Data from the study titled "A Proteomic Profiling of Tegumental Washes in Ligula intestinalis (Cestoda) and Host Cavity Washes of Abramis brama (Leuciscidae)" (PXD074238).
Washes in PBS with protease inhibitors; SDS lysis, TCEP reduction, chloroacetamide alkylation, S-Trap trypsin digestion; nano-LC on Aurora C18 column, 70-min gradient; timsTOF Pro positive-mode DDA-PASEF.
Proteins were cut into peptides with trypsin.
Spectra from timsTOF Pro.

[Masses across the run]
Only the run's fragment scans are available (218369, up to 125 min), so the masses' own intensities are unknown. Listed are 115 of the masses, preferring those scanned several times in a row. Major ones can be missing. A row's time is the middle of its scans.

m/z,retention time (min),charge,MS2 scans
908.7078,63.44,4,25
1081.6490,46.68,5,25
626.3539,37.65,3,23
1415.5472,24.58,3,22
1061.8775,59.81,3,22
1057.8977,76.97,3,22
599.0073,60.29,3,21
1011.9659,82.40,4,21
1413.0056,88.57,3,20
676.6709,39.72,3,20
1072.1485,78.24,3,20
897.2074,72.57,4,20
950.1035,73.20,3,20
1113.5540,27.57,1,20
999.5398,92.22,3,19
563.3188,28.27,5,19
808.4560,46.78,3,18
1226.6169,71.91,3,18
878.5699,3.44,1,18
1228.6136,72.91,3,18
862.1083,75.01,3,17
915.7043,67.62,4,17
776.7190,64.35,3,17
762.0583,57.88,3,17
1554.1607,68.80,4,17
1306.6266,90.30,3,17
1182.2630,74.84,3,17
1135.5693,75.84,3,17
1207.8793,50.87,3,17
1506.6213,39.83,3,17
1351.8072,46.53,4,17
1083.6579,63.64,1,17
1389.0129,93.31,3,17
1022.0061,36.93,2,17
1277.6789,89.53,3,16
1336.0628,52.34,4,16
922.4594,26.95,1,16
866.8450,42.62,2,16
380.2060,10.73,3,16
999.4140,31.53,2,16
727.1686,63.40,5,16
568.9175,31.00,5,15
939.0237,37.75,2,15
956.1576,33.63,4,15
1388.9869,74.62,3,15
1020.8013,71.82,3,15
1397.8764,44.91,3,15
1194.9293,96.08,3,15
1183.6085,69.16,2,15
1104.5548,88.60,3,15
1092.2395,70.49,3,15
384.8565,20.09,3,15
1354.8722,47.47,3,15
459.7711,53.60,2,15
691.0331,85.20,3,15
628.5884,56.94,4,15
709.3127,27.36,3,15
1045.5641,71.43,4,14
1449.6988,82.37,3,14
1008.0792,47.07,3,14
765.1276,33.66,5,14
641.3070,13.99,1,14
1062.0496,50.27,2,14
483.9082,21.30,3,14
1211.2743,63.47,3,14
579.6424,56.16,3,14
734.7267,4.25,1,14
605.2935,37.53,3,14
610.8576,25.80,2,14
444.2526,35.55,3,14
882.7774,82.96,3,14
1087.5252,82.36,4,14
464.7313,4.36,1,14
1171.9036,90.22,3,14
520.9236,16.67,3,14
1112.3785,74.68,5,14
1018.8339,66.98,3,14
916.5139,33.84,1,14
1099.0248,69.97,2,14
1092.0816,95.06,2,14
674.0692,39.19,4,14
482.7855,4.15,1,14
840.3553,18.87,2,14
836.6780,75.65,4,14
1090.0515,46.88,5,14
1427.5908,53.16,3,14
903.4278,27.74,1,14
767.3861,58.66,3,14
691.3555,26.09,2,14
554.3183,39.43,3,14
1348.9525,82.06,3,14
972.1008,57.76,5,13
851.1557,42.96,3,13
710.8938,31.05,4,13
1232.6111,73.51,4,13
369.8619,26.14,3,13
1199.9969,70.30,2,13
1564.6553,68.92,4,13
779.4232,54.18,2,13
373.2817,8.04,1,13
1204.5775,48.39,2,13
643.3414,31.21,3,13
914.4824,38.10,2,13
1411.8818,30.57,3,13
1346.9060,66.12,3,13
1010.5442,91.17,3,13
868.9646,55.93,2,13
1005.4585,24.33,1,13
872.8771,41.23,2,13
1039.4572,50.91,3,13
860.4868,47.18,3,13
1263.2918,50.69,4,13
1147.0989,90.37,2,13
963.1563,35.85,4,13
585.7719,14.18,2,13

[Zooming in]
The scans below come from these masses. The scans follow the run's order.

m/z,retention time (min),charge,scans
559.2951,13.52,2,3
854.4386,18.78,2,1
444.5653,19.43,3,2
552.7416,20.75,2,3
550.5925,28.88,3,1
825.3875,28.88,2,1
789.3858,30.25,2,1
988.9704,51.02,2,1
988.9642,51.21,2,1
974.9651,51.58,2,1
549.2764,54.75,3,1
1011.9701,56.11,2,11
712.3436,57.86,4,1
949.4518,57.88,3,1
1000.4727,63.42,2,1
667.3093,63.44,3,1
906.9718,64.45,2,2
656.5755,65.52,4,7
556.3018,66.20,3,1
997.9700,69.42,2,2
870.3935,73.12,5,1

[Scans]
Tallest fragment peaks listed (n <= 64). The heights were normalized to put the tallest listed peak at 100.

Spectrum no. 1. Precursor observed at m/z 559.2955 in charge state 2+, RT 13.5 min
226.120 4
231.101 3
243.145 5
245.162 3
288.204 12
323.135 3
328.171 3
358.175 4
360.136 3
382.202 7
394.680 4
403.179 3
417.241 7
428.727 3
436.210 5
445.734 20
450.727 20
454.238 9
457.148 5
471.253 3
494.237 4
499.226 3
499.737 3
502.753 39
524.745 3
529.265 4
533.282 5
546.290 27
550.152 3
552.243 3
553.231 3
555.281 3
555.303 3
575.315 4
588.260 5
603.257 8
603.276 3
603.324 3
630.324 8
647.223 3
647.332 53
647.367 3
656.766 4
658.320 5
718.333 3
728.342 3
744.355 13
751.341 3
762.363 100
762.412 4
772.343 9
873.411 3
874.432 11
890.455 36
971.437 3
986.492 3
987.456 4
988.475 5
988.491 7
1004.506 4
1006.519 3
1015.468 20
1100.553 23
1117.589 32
Labelled peaks:
ion	m/z
int NK	243.145
y2+	288.204
y3+	417.241
y7++	445.734
b4-NH3+	454.238
b4+	471.253
y8-NH3++	494.237
y8++	502.753
y4-NH3+	529.265
y4+	546.290
b5-NH3+	555.281
y5+	647.332
y6-H2O+	744.355
y6+	762.363
y7+	890.455
y8-H2O+	986.492
y8-NH3+	987.456
y8+	1004.506
precursor+	1117.589
Peptide matches:
  LNKDTEEIR [99%]

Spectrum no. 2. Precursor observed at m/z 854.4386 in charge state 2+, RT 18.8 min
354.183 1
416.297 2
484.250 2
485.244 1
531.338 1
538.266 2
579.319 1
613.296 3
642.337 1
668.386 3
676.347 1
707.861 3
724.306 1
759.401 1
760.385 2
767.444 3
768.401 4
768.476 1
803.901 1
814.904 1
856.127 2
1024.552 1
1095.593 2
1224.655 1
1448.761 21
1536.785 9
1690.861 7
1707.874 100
Labelled peaks:
ion	m/z
y3+	416.297
b5+	485.244
b6+	613.296
y5+	668.386
y11++	676.347
y13-H2O++	759.401
y6+	767.444
y13++	768.401
y8+	1024.552
y9+	1095.593
y12+	1448.761
precursor+	1707.874
Peptide matches:
  TASPQQAQEVHDKLR [99%]

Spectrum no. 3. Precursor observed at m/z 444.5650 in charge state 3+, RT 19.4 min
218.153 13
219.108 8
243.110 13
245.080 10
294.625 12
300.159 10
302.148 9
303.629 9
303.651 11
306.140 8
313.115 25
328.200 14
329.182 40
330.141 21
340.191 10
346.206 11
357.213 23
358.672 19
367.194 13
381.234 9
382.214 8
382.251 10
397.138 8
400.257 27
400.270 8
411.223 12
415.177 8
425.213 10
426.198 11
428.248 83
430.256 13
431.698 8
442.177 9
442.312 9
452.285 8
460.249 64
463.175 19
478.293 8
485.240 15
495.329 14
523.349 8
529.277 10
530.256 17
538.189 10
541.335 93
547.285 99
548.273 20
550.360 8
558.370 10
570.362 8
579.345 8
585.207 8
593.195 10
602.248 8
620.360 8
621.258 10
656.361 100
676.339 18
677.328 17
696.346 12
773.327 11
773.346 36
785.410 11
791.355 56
Labelled peaks: no assignments
Peptide matches: no reliable match

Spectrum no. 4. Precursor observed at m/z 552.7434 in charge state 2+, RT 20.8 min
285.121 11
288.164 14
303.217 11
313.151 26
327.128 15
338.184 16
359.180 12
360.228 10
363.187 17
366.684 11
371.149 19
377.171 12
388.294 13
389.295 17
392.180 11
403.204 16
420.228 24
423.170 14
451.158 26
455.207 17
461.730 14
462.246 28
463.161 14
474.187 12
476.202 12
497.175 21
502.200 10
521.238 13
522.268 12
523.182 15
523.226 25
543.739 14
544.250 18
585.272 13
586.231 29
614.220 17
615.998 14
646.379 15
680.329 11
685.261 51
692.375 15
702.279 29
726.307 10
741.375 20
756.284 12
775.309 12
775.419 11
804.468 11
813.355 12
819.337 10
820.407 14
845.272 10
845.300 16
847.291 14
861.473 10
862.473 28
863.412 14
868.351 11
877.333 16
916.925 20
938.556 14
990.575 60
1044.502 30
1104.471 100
Labelled peaks:
ion	m/z
y3-NH3+	403.204
y3+	420.228
b4+	451.158
precursor-H2O++	543.739
a5+	586.231
b5+	614.220
b6+	685.261
b7+	845.300
Peptide matches:
  [-17.0265]-QSDHYAC[+57.0215]IK [90%]

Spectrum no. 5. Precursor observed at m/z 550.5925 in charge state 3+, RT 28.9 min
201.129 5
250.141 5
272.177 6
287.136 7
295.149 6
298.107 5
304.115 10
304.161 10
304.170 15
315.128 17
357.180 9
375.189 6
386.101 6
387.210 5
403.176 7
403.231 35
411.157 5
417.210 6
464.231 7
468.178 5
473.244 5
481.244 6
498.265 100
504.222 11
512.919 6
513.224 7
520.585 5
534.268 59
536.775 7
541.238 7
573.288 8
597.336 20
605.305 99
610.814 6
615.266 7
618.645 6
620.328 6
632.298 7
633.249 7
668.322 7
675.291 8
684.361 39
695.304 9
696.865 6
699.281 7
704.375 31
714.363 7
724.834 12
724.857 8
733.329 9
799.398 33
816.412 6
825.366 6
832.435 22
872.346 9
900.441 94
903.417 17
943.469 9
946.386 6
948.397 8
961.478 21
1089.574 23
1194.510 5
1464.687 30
Labelled peaks:
ion	m/z
a3+	287.136
b3-NH3+	298.107
y2+	304.161
b3+	315.128
int EQV	357.180
y3+	403.231
y8++	481.244
y4+	534.268
y9-NH3++	536.775
y5+	605.305
y10++	610.814
b11-H2O++	615.266
y11++	668.322
y6+	704.375
y7+	832.435
y8-H2O+	943.469
b8+	946.386
y8+	961.478
y9+	1089.574
y12+	1464.687
Peptide matches:
  GQEDMKEQVAMVER [99%]

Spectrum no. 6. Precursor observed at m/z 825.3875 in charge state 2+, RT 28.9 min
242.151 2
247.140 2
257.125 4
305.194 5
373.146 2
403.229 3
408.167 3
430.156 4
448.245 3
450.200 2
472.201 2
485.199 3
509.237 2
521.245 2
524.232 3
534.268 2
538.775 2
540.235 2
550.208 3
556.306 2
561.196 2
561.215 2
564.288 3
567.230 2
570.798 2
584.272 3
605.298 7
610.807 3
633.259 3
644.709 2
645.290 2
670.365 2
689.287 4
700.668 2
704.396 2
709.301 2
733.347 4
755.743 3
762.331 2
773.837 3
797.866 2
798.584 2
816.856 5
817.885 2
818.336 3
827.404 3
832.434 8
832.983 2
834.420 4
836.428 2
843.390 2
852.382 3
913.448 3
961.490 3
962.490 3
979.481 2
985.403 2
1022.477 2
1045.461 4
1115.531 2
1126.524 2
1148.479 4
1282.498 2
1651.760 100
The same neutral mass as scan 5, at another charge and at about the same time. Shared peaks include scan 5's y3+, y4+, y7+ and y10++.
Labelled peaks:
ion	m/z
y3+	403.229
b4+	430.156
y4+	534.268
b5+	561.196
y10++	610.807
b6+	689.287
b7+	818.336
y7+	832.434
b9+	1045.461
Peptide matches:
  GQEDMKEQVAMVER [99%]

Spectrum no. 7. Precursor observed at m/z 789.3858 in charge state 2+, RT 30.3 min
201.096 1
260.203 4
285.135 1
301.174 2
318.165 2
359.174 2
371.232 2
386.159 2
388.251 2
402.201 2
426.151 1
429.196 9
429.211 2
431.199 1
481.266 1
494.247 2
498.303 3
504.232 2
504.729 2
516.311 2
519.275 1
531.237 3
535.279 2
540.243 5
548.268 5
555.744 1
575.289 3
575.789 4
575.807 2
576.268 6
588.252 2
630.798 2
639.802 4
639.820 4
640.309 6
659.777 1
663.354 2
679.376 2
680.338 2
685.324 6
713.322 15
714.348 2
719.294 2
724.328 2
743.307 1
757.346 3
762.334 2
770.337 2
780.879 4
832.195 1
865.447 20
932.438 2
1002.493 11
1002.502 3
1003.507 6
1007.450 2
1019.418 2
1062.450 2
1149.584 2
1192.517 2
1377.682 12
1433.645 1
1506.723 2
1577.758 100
Labelled peaks:
ion	m/z
y3-NH3+	371.232
y3+	388.251
b4+	429.196
y4-H2O+	498.303
y4+	516.311
a5+	548.268
y9++	575.289
b5+	576.268
y10-H2O++	630.798
y10++	639.802
b11++	659.777
y5+	679.376
y11-H2O++	680.338
a6+	685.324
b6+	713.322
b7+	770.337
precursor-NH3++	780.879
y7+	865.447
y8+	1002.502
b9+	1062.450
y9+	1149.584
y11+	1377.682
y12+	1506.723
precursor+	1577.758
Peptide matches:
  AEVEFHGEYQQIK [99%]

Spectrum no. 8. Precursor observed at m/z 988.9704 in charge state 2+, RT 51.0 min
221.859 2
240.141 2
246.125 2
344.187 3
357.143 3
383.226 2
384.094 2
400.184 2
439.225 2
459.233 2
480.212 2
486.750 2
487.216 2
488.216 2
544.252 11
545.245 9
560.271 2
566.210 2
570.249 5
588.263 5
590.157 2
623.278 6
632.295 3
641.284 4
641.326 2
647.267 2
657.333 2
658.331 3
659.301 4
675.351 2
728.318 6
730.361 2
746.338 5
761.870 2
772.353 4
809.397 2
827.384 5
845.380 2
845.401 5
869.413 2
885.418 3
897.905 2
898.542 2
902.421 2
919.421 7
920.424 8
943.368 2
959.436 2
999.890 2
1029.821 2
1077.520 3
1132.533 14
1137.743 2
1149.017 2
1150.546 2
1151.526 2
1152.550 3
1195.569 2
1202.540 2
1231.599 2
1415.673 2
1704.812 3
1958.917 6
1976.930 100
Labelled peaks:
ion	m/z
b6+	487.216
y5+	544.252
a7+	560.271
b7-H2O+	570.249
b7+	588.263
b8-H2O+	641.284
y6+	657.333
b8+	659.301
b9-H2O+	728.318
b9+	746.338
y7+	772.353
b10-H2O+	827.384
b10+	845.401
b11+	902.421
y8+	919.421
y8+ isotope	920.424
b12+	959.436
y11+	1132.533
y12+	1231.599
b16-H2O+	1415.673
y17+	1704.812
precursor+	1976.930
Peptide matches:
  GTGGVDTASVGGVFDISNAD[-18.0106]R [55%]
  GTGGVDTASVGGVFDIS[-18.0106]NADR [25%]
  GTGGVDTASVGGVFD[-18.0106]ISNADR [5%]
  something unlisted [15%]

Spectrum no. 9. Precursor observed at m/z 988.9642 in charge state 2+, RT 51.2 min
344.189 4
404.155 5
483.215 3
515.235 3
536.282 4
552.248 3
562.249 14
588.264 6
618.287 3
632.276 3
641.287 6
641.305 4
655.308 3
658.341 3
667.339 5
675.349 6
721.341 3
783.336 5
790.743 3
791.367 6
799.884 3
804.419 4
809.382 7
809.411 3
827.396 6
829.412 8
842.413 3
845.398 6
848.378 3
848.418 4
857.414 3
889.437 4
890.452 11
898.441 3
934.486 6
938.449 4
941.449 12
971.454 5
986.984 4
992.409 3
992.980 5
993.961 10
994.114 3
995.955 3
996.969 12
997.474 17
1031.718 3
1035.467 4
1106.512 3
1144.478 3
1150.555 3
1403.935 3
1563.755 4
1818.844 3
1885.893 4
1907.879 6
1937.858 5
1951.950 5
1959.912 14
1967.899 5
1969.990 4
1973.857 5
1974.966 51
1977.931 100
Labelled peaks:
ion	m/z
b7-H2O+	552.248
y5+	562.249
b8+	641.287
y6+	675.349
b10-H2O+	809.382
b10+	827.396
b12+	941.449
y11+	1150.555
y19+	1818.844
Peptide matches:
  GTGGVD[-18.0106]TASVGGVFDISNADR [10%]
  GTGGVDTAS[-18.0106]VGGVFDISNADR [10%]
  GTGGVDT[-18.0106]ASVGGVFDISNADR [5%]
  GT[-18.0106]GGVDTASVGGVFDISNADR [5%]
  something unlisted [70%]

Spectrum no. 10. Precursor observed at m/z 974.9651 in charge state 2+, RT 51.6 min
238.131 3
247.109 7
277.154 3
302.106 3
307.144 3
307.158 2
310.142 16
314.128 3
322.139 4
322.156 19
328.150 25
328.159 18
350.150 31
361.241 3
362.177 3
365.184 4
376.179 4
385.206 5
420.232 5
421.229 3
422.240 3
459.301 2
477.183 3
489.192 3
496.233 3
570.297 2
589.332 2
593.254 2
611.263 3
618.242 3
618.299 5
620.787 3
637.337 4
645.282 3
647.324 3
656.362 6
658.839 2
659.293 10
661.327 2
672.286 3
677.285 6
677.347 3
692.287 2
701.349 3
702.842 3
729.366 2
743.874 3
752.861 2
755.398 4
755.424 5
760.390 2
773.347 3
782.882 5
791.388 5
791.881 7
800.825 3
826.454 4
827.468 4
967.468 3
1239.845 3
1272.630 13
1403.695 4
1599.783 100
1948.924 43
Labelled peaks:
ion	m/z
y2+	307.144
int PTE-H2O	310.142
a2+	322.156
int PTE	328.150
b2+	350.150
y3+	420.232
int PTEPGE	611.263
y5+	656.362
b5-H2O+	659.293
b5+	677.285
y12++	701.349
y6+	755.424
y14-H2O++	791.388
y14-NH3++	791.881
y7+	826.454
y11+	1272.630
y14+	1599.783
precursor+	1948.924
Peptide matches:
  YWPTEPGEYAVHVLC[+57.0215]K [99%]

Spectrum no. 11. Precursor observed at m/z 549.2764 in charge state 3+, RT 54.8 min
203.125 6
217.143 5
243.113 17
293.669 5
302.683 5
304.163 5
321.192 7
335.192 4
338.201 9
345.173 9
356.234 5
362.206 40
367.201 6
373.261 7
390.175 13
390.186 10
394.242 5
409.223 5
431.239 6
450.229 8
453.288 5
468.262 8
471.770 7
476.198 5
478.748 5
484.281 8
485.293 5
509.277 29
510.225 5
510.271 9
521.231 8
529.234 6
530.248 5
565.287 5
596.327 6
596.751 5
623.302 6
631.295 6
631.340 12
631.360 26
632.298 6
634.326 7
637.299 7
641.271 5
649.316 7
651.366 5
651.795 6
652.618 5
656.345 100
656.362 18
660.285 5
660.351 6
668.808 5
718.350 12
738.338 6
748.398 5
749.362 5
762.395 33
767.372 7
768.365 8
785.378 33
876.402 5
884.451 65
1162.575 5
Labelled peaks:
ion	m/z
y3-NH3+	345.173
b3+	356.234
y3+	362.206
b7++	431.239
b4+	484.281
y4+	509.277
b5+	631.360
b10-NH3++	634.326
y10-NH3++	637.299
y5+	656.345
b6+	762.395
y6-H2O+	767.372
y6-NH3+	768.365
y6+	785.378
y7+	884.451
y9+	1162.575
Peptide matches:
  LKNQFMVEFFNTK [90%]

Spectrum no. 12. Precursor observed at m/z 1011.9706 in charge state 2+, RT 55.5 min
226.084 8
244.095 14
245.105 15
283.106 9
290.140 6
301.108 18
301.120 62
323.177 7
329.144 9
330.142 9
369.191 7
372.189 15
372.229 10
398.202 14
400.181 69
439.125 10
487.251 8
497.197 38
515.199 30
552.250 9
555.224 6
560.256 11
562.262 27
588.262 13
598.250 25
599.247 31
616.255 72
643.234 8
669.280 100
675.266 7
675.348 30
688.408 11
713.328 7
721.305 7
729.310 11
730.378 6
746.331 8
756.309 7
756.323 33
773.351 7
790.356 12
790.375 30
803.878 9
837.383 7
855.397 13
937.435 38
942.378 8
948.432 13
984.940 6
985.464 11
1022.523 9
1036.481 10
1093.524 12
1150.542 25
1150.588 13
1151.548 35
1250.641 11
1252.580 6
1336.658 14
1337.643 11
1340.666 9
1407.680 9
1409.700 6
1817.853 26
Labelled peaks:
ion	m/z
b3-H2O+	226.084
b3+	244.095
b4-H2O+	283.106
y2+	290.140
b4+	301.120
int GGVD	329.144
a5+	372.189
b5+	400.181
b6-H2O+	497.197
y5+	562.262
a7+	588.262
b7-H2O+	598.250
b7+	616.255
b8-H2O+	669.280
y6+	675.348
b9-H2O+	756.309
y7-NH3+	773.351
y7+	790.375
y16-NH3++	803.878
b10-H2O+	855.397
y8+	937.435
y10+	1093.524
y11+	1150.542
y11+ isotope	1151.548
y13+	1336.658
y14+	1407.680
Peptide matches:
  [+27.9949]-GTGGVDTASVGGVFDISNADR [90%]

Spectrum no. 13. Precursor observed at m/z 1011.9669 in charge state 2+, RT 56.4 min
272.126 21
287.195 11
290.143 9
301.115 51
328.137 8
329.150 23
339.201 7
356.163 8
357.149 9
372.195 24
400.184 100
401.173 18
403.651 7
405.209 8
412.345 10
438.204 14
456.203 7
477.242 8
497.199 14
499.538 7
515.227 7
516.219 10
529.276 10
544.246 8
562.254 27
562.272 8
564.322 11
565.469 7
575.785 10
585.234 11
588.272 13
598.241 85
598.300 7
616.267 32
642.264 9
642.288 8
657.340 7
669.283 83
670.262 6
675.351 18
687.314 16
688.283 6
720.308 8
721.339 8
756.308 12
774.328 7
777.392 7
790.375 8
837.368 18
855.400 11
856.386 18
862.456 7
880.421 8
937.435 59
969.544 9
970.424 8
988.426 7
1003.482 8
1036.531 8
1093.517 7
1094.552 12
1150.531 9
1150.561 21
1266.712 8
The same precursor as scan 12. Recurring here: scan 12's b7+, y2+, y5+, y6+, y7+, y8+, y10+ and y11+.
Labelled peaks:
ion	m/z
int GVD	272.126
y2+	290.143
b4+	301.115
b5+	400.184
b6-H2O+	497.199
y5-H2O+	544.246
y5+	562.254
y11++	575.785
b7-H2O+	598.241
b7+	616.267
y6-H2O+	657.340
b8-H2O+	669.283
y6+	675.351
b9-H2O+	756.308
b9+	774.328
y7+	790.375
b10-H2O+	855.400
y8+	937.435
y10+	1093.517
y11+	1150.561
Peptide matches:
  [+27.9949]-GTGGVDTASVGGVFDISNADR [90%]

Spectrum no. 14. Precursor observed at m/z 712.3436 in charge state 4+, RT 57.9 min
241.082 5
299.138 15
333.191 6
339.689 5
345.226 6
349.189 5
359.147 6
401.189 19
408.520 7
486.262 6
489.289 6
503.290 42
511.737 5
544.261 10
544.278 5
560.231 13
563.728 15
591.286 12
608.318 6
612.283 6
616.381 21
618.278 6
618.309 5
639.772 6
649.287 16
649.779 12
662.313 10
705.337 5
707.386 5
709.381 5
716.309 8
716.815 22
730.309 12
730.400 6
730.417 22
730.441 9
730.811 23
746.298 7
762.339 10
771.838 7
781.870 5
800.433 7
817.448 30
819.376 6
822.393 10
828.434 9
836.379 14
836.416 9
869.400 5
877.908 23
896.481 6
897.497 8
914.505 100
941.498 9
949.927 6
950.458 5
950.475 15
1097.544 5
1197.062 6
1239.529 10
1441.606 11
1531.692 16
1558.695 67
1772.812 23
Labelled peaks:
ion	m/z
y3+	345.226
y5-NH3+	486.262
y5+	503.290
b5+	560.231
b9++	563.728
y6+	616.381
b11-H2O++	639.772
b12++	730.309
y7+	730.417
b6+	746.298
y8-NH3+	800.433
y8+	817.448
b14++	836.379
b15-H2O++	877.908
y9-H2O+	896.481
y9+	914.505
b10+	1239.529
b12-H2O+	1441.606
b13+	1558.695
b15+	1772.812
Peptide matches:
  GHAFM[+15.9949]WNEHLGYVLTC[+57.0215]PSNLGTGLR [98%]

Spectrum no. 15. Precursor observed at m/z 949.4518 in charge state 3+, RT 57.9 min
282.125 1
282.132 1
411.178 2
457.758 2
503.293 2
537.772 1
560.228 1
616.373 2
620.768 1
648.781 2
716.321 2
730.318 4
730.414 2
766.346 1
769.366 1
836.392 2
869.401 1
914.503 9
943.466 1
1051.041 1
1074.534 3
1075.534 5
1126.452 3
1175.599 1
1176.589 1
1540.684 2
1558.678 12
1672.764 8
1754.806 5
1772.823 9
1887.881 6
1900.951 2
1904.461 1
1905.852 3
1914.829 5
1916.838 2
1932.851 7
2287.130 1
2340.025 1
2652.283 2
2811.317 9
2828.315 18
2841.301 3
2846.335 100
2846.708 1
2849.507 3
The same neutral mass as scan 14, in a different charge state and at about the same time. The peaks in common include that scan's b12++, b13+, b14++, b15+, y5+, y6+, y7+ and y9+.
Labelled peaks:
ion	m/z
y9++	457.758
y5+	503.293
y10++	537.772
b5+	560.228
y6+	616.373
b11++	648.781
b12++	730.318
y7+	730.414
b14++	836.392
y9+	914.503
y19++	1051.041
y10+	1074.534
b9+	1126.452
b13-H2O+	1540.684
b13+	1558.678
b15-H2O+	1754.806
b15+	1772.823
b16-H2O+	1914.829
b16+	1932.851
y20+	2287.130
y23+	2652.283
precursor+	2846.335
Peptide matches:
  GHAFM[+15.9949]WNEHLGYVLTC[+57.0215]PSNLGTGLR [95%]

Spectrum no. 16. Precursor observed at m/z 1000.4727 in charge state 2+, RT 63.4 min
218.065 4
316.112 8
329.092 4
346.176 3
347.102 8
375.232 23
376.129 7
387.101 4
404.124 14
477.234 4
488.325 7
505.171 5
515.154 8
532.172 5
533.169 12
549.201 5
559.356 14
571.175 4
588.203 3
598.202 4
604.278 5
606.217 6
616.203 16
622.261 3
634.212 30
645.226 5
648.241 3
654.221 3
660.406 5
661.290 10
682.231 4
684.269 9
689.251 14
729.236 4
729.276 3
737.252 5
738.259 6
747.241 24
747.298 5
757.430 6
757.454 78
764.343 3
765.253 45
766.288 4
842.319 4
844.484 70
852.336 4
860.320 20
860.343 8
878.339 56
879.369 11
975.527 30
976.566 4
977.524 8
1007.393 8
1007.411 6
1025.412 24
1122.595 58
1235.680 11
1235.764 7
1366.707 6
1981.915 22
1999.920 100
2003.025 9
Labelled peaks:
ion	m/z
int GEQ[+0.9840]	316.112
int C[+57.0215]GE-H2O	329.092
int C[+57.0215]GE	347.102
y3+	375.232
a4+	376.129
b4+	404.124
y4+	488.325
a5+	505.171
b5-H2O+	515.154
b5+	533.169
y5+	559.356
a6+	606.217
b6-H2O+	616.203
b6+	634.212
y6+	660.406
b7-H2O+	747.241
y7+	757.454
b7+	765.253
y8+	844.484
b8-H2O+	860.320
b8+	878.339
y9+	975.527
b9-H2O+	1007.393
b9+	1025.412
y10+	1122.595
y11+	1235.680
y12+	1366.707
precursor+	1999.920
Peptide matches:
  GC[+57.0215]GEQ[+0.9840]TMIFMSPTALSIR [95%]

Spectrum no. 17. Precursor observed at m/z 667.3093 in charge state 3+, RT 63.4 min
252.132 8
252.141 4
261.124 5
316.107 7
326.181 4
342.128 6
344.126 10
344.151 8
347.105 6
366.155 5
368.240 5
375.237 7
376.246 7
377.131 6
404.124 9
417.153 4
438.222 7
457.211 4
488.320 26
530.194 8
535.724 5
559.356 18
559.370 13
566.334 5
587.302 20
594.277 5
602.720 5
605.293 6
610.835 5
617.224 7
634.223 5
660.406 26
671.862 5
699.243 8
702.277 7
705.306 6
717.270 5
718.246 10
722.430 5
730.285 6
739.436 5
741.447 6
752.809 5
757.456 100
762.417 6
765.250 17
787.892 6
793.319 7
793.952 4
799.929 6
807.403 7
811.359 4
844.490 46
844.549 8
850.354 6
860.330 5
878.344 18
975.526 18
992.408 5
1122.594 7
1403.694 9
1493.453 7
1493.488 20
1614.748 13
Same neutral mass as scan 16, at another charge and at about the same time. The peaks in common include that scan's y3+, y4+, y5+, y6+, y7+, y8+, y9+ and y10+.
Labelled peaks:
ion	m/z
int C[+57.0215]GE	347.105
y3+	375.237
b4+	404.124
y4+	488.320
y5+	559.356
b6+	634.223
y6+	660.406
y7-H2O+	739.436
y7+	757.456
b7+	765.250
y8+	844.490
b8-H2O+	860.330
b8+	878.344
y9+	975.526
y10+	1122.594
Peptide matches:
  GC[+57.0215]GEQ[+0.9840]TMIFMSPTALSIR [95%]

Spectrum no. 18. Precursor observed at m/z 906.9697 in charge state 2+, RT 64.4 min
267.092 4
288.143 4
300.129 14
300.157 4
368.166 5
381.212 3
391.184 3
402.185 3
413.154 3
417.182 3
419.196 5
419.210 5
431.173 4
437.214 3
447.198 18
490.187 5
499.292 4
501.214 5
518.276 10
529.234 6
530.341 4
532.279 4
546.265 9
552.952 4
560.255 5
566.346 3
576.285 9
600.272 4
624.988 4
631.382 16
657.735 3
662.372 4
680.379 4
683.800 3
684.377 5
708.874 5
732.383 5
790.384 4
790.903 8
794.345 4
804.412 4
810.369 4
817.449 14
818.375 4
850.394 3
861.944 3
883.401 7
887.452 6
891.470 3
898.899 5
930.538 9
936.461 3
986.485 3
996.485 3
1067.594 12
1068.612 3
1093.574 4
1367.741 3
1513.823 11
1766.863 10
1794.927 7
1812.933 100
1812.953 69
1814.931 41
Labelled peaks:
ion	m/z
b3+	300.129
int VAE	300.157
int VAEH	437.214
b4+	447.198
b5-NH3+	529.234
b5+	546.265
b6-NH3+	600.272
y5+	631.382
y6+	817.449
b8+	883.401
y7+	930.538
b9+	996.485
y8+	1067.594
y12+	1513.823
precursor+	1812.933
Peptide matches:
  GNQFVAEHLWTLLER [98%]

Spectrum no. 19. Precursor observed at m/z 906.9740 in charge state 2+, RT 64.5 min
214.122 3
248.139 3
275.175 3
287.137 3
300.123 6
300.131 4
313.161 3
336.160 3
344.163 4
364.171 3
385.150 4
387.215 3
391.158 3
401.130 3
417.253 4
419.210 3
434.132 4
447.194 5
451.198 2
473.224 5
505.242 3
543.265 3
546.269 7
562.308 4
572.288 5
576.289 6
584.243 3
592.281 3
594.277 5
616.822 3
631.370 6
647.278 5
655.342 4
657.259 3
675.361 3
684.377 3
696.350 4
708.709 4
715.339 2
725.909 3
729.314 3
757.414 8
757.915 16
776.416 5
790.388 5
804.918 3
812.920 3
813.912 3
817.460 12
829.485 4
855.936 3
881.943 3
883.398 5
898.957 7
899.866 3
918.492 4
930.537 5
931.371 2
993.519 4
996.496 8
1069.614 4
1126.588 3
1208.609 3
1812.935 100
Same precursor as scan 18 and at about the same time. The peaks in common include scan 18's b3+, b4+, b5+, b8+, b9+, y5+, y6+ and y7+.
Labelled peaks:
ion	m/z
y2-NH3+	287.137
b3+	300.131
y3+	417.253
b4+	447.194
b5+	546.269
y5+	631.370
y11-NH3++	675.361
b7-NH3+	729.314
y12++	757.414
y13-NH3++	812.920
y6+	817.460
b8+	883.398
y7+	930.537
b9+	996.496
precursor+	1812.935
Peptide matches:
  GNQFVAEHLWTLLER [99%]

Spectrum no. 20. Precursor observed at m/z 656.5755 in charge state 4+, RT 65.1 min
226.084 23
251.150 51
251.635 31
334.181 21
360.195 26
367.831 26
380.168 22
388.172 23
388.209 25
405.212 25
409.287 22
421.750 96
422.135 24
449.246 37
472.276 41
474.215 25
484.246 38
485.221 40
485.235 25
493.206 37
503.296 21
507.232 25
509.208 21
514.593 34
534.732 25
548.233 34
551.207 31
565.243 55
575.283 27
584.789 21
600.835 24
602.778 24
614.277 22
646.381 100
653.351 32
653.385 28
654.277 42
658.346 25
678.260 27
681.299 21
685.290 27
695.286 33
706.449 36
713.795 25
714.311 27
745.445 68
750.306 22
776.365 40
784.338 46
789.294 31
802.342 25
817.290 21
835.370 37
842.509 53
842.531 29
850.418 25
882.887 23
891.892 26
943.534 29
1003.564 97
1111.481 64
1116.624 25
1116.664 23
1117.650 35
Labelled peaks: no assignments
Peptide matches: none found

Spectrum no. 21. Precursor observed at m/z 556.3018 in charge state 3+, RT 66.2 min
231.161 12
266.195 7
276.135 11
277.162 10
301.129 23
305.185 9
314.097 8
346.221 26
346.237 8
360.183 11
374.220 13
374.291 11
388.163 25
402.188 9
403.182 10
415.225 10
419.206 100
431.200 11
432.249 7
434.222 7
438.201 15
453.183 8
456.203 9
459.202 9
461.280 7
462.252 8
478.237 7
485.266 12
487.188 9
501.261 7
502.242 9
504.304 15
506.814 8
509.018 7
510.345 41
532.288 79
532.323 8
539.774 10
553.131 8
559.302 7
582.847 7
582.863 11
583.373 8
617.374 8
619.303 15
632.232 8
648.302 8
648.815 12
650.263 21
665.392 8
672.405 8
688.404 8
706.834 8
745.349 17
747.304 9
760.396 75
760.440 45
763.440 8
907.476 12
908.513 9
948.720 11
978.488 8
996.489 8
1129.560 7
Labelled peaks:
ion	m/z
int SYH	388.163
b3+	419.206
y4+	510.345
b4+	532.288
y9-H2O++	559.302
b6+	760.396
y6+	760.440
b7+	907.476
Peptide matches:
  RFDILDFSYHLLK [80%]
  something unlisted [20%]

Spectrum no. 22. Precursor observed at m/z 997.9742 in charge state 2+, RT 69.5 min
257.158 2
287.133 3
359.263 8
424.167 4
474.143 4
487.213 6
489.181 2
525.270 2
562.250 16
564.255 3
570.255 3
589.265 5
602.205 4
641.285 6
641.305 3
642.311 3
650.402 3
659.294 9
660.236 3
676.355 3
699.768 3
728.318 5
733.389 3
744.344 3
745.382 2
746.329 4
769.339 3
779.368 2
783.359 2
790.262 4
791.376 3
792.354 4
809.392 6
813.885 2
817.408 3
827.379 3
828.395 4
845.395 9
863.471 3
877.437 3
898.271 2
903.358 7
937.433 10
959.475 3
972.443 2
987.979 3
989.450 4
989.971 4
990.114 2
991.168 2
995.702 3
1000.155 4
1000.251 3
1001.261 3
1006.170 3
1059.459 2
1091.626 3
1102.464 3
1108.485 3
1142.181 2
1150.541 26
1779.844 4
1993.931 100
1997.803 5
Relative to scan 13, the neutral mass is about 27.99 Da lighter. Recurring here: that scan's y5+, y8+ and y11+. Shifted by that mass: scan 13's b9+ to 746.329.
Labelled peaks:
ion	m/z
b6+	487.213
y5+	562.250
b8-H2O+	641.285
b8+	659.294
b9-H2O+	728.318
b9+	746.329
b10-H2O+	827.379
b10+	845.395
y8+	937.433
precursor-NH3++	989.450
y11+	1150.541
y18+	1779.844
Peptide matches:
  GTGGVDTASVGGVFDISNADR [90%]

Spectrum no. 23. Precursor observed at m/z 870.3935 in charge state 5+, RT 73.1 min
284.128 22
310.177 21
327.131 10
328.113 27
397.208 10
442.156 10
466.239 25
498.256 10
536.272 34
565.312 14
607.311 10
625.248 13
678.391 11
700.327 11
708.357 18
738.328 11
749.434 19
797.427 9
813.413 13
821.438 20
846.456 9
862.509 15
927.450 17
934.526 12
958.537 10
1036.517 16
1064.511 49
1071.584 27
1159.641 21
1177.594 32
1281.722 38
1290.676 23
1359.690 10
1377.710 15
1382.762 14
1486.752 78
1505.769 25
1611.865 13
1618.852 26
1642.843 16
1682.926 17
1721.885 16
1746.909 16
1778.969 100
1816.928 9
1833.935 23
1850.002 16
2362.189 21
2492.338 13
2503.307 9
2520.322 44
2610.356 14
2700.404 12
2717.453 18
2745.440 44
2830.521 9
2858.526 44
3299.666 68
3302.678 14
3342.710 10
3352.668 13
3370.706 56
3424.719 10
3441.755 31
Labelled peaks: no assignments
Peptide matches: unknown

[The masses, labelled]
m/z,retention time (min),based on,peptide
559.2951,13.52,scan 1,LNKDTEEIR
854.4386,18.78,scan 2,TASPQQAQEVHDKLR
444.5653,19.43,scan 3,unlabelled
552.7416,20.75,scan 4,[-17.0265]-QSDHYAC[+57.0215]IK
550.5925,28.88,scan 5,GQEDMKEQVAMVER
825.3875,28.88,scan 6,GQEDMKEQVAMVER
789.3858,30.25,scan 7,AEVEFHGEYQQIK
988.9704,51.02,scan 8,GTGGVDTASVGGVFDISNAD[-18.0106]R (site uncertain)
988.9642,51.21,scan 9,GTGGVD[-18.0106]TASVGGVFDISNADR (only a guess)
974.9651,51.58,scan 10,YWPTEPGEYAVHVLC[+57.0215]K
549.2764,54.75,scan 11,LKNQFMVEFFNTK
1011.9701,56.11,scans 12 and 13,[+27.9949]-GTGGVDTASVGGVFDISNADR
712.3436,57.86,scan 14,GHAFM[+15.9949]WNEHLGYVLTC[+57.0215]PSNLGTGLR
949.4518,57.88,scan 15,GHAFM[+15.9949]WNEHLGYVLTC[+57.0215]PSNLGTGLR
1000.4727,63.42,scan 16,GC[+57.0215]GEQ[+0.9840]TMIFMSPTALSIR
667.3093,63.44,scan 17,GC[+57.0215]GEQ[+0.9840]TMIFMSPTALSIR
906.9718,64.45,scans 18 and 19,GNQFVAEHLWTLLER
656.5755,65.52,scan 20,unlabelled
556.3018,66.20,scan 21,RFDILDFSYHLLK (uncertain)
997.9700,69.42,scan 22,GTGGVDTASVGGVFDISNADR
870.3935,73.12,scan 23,unlabelled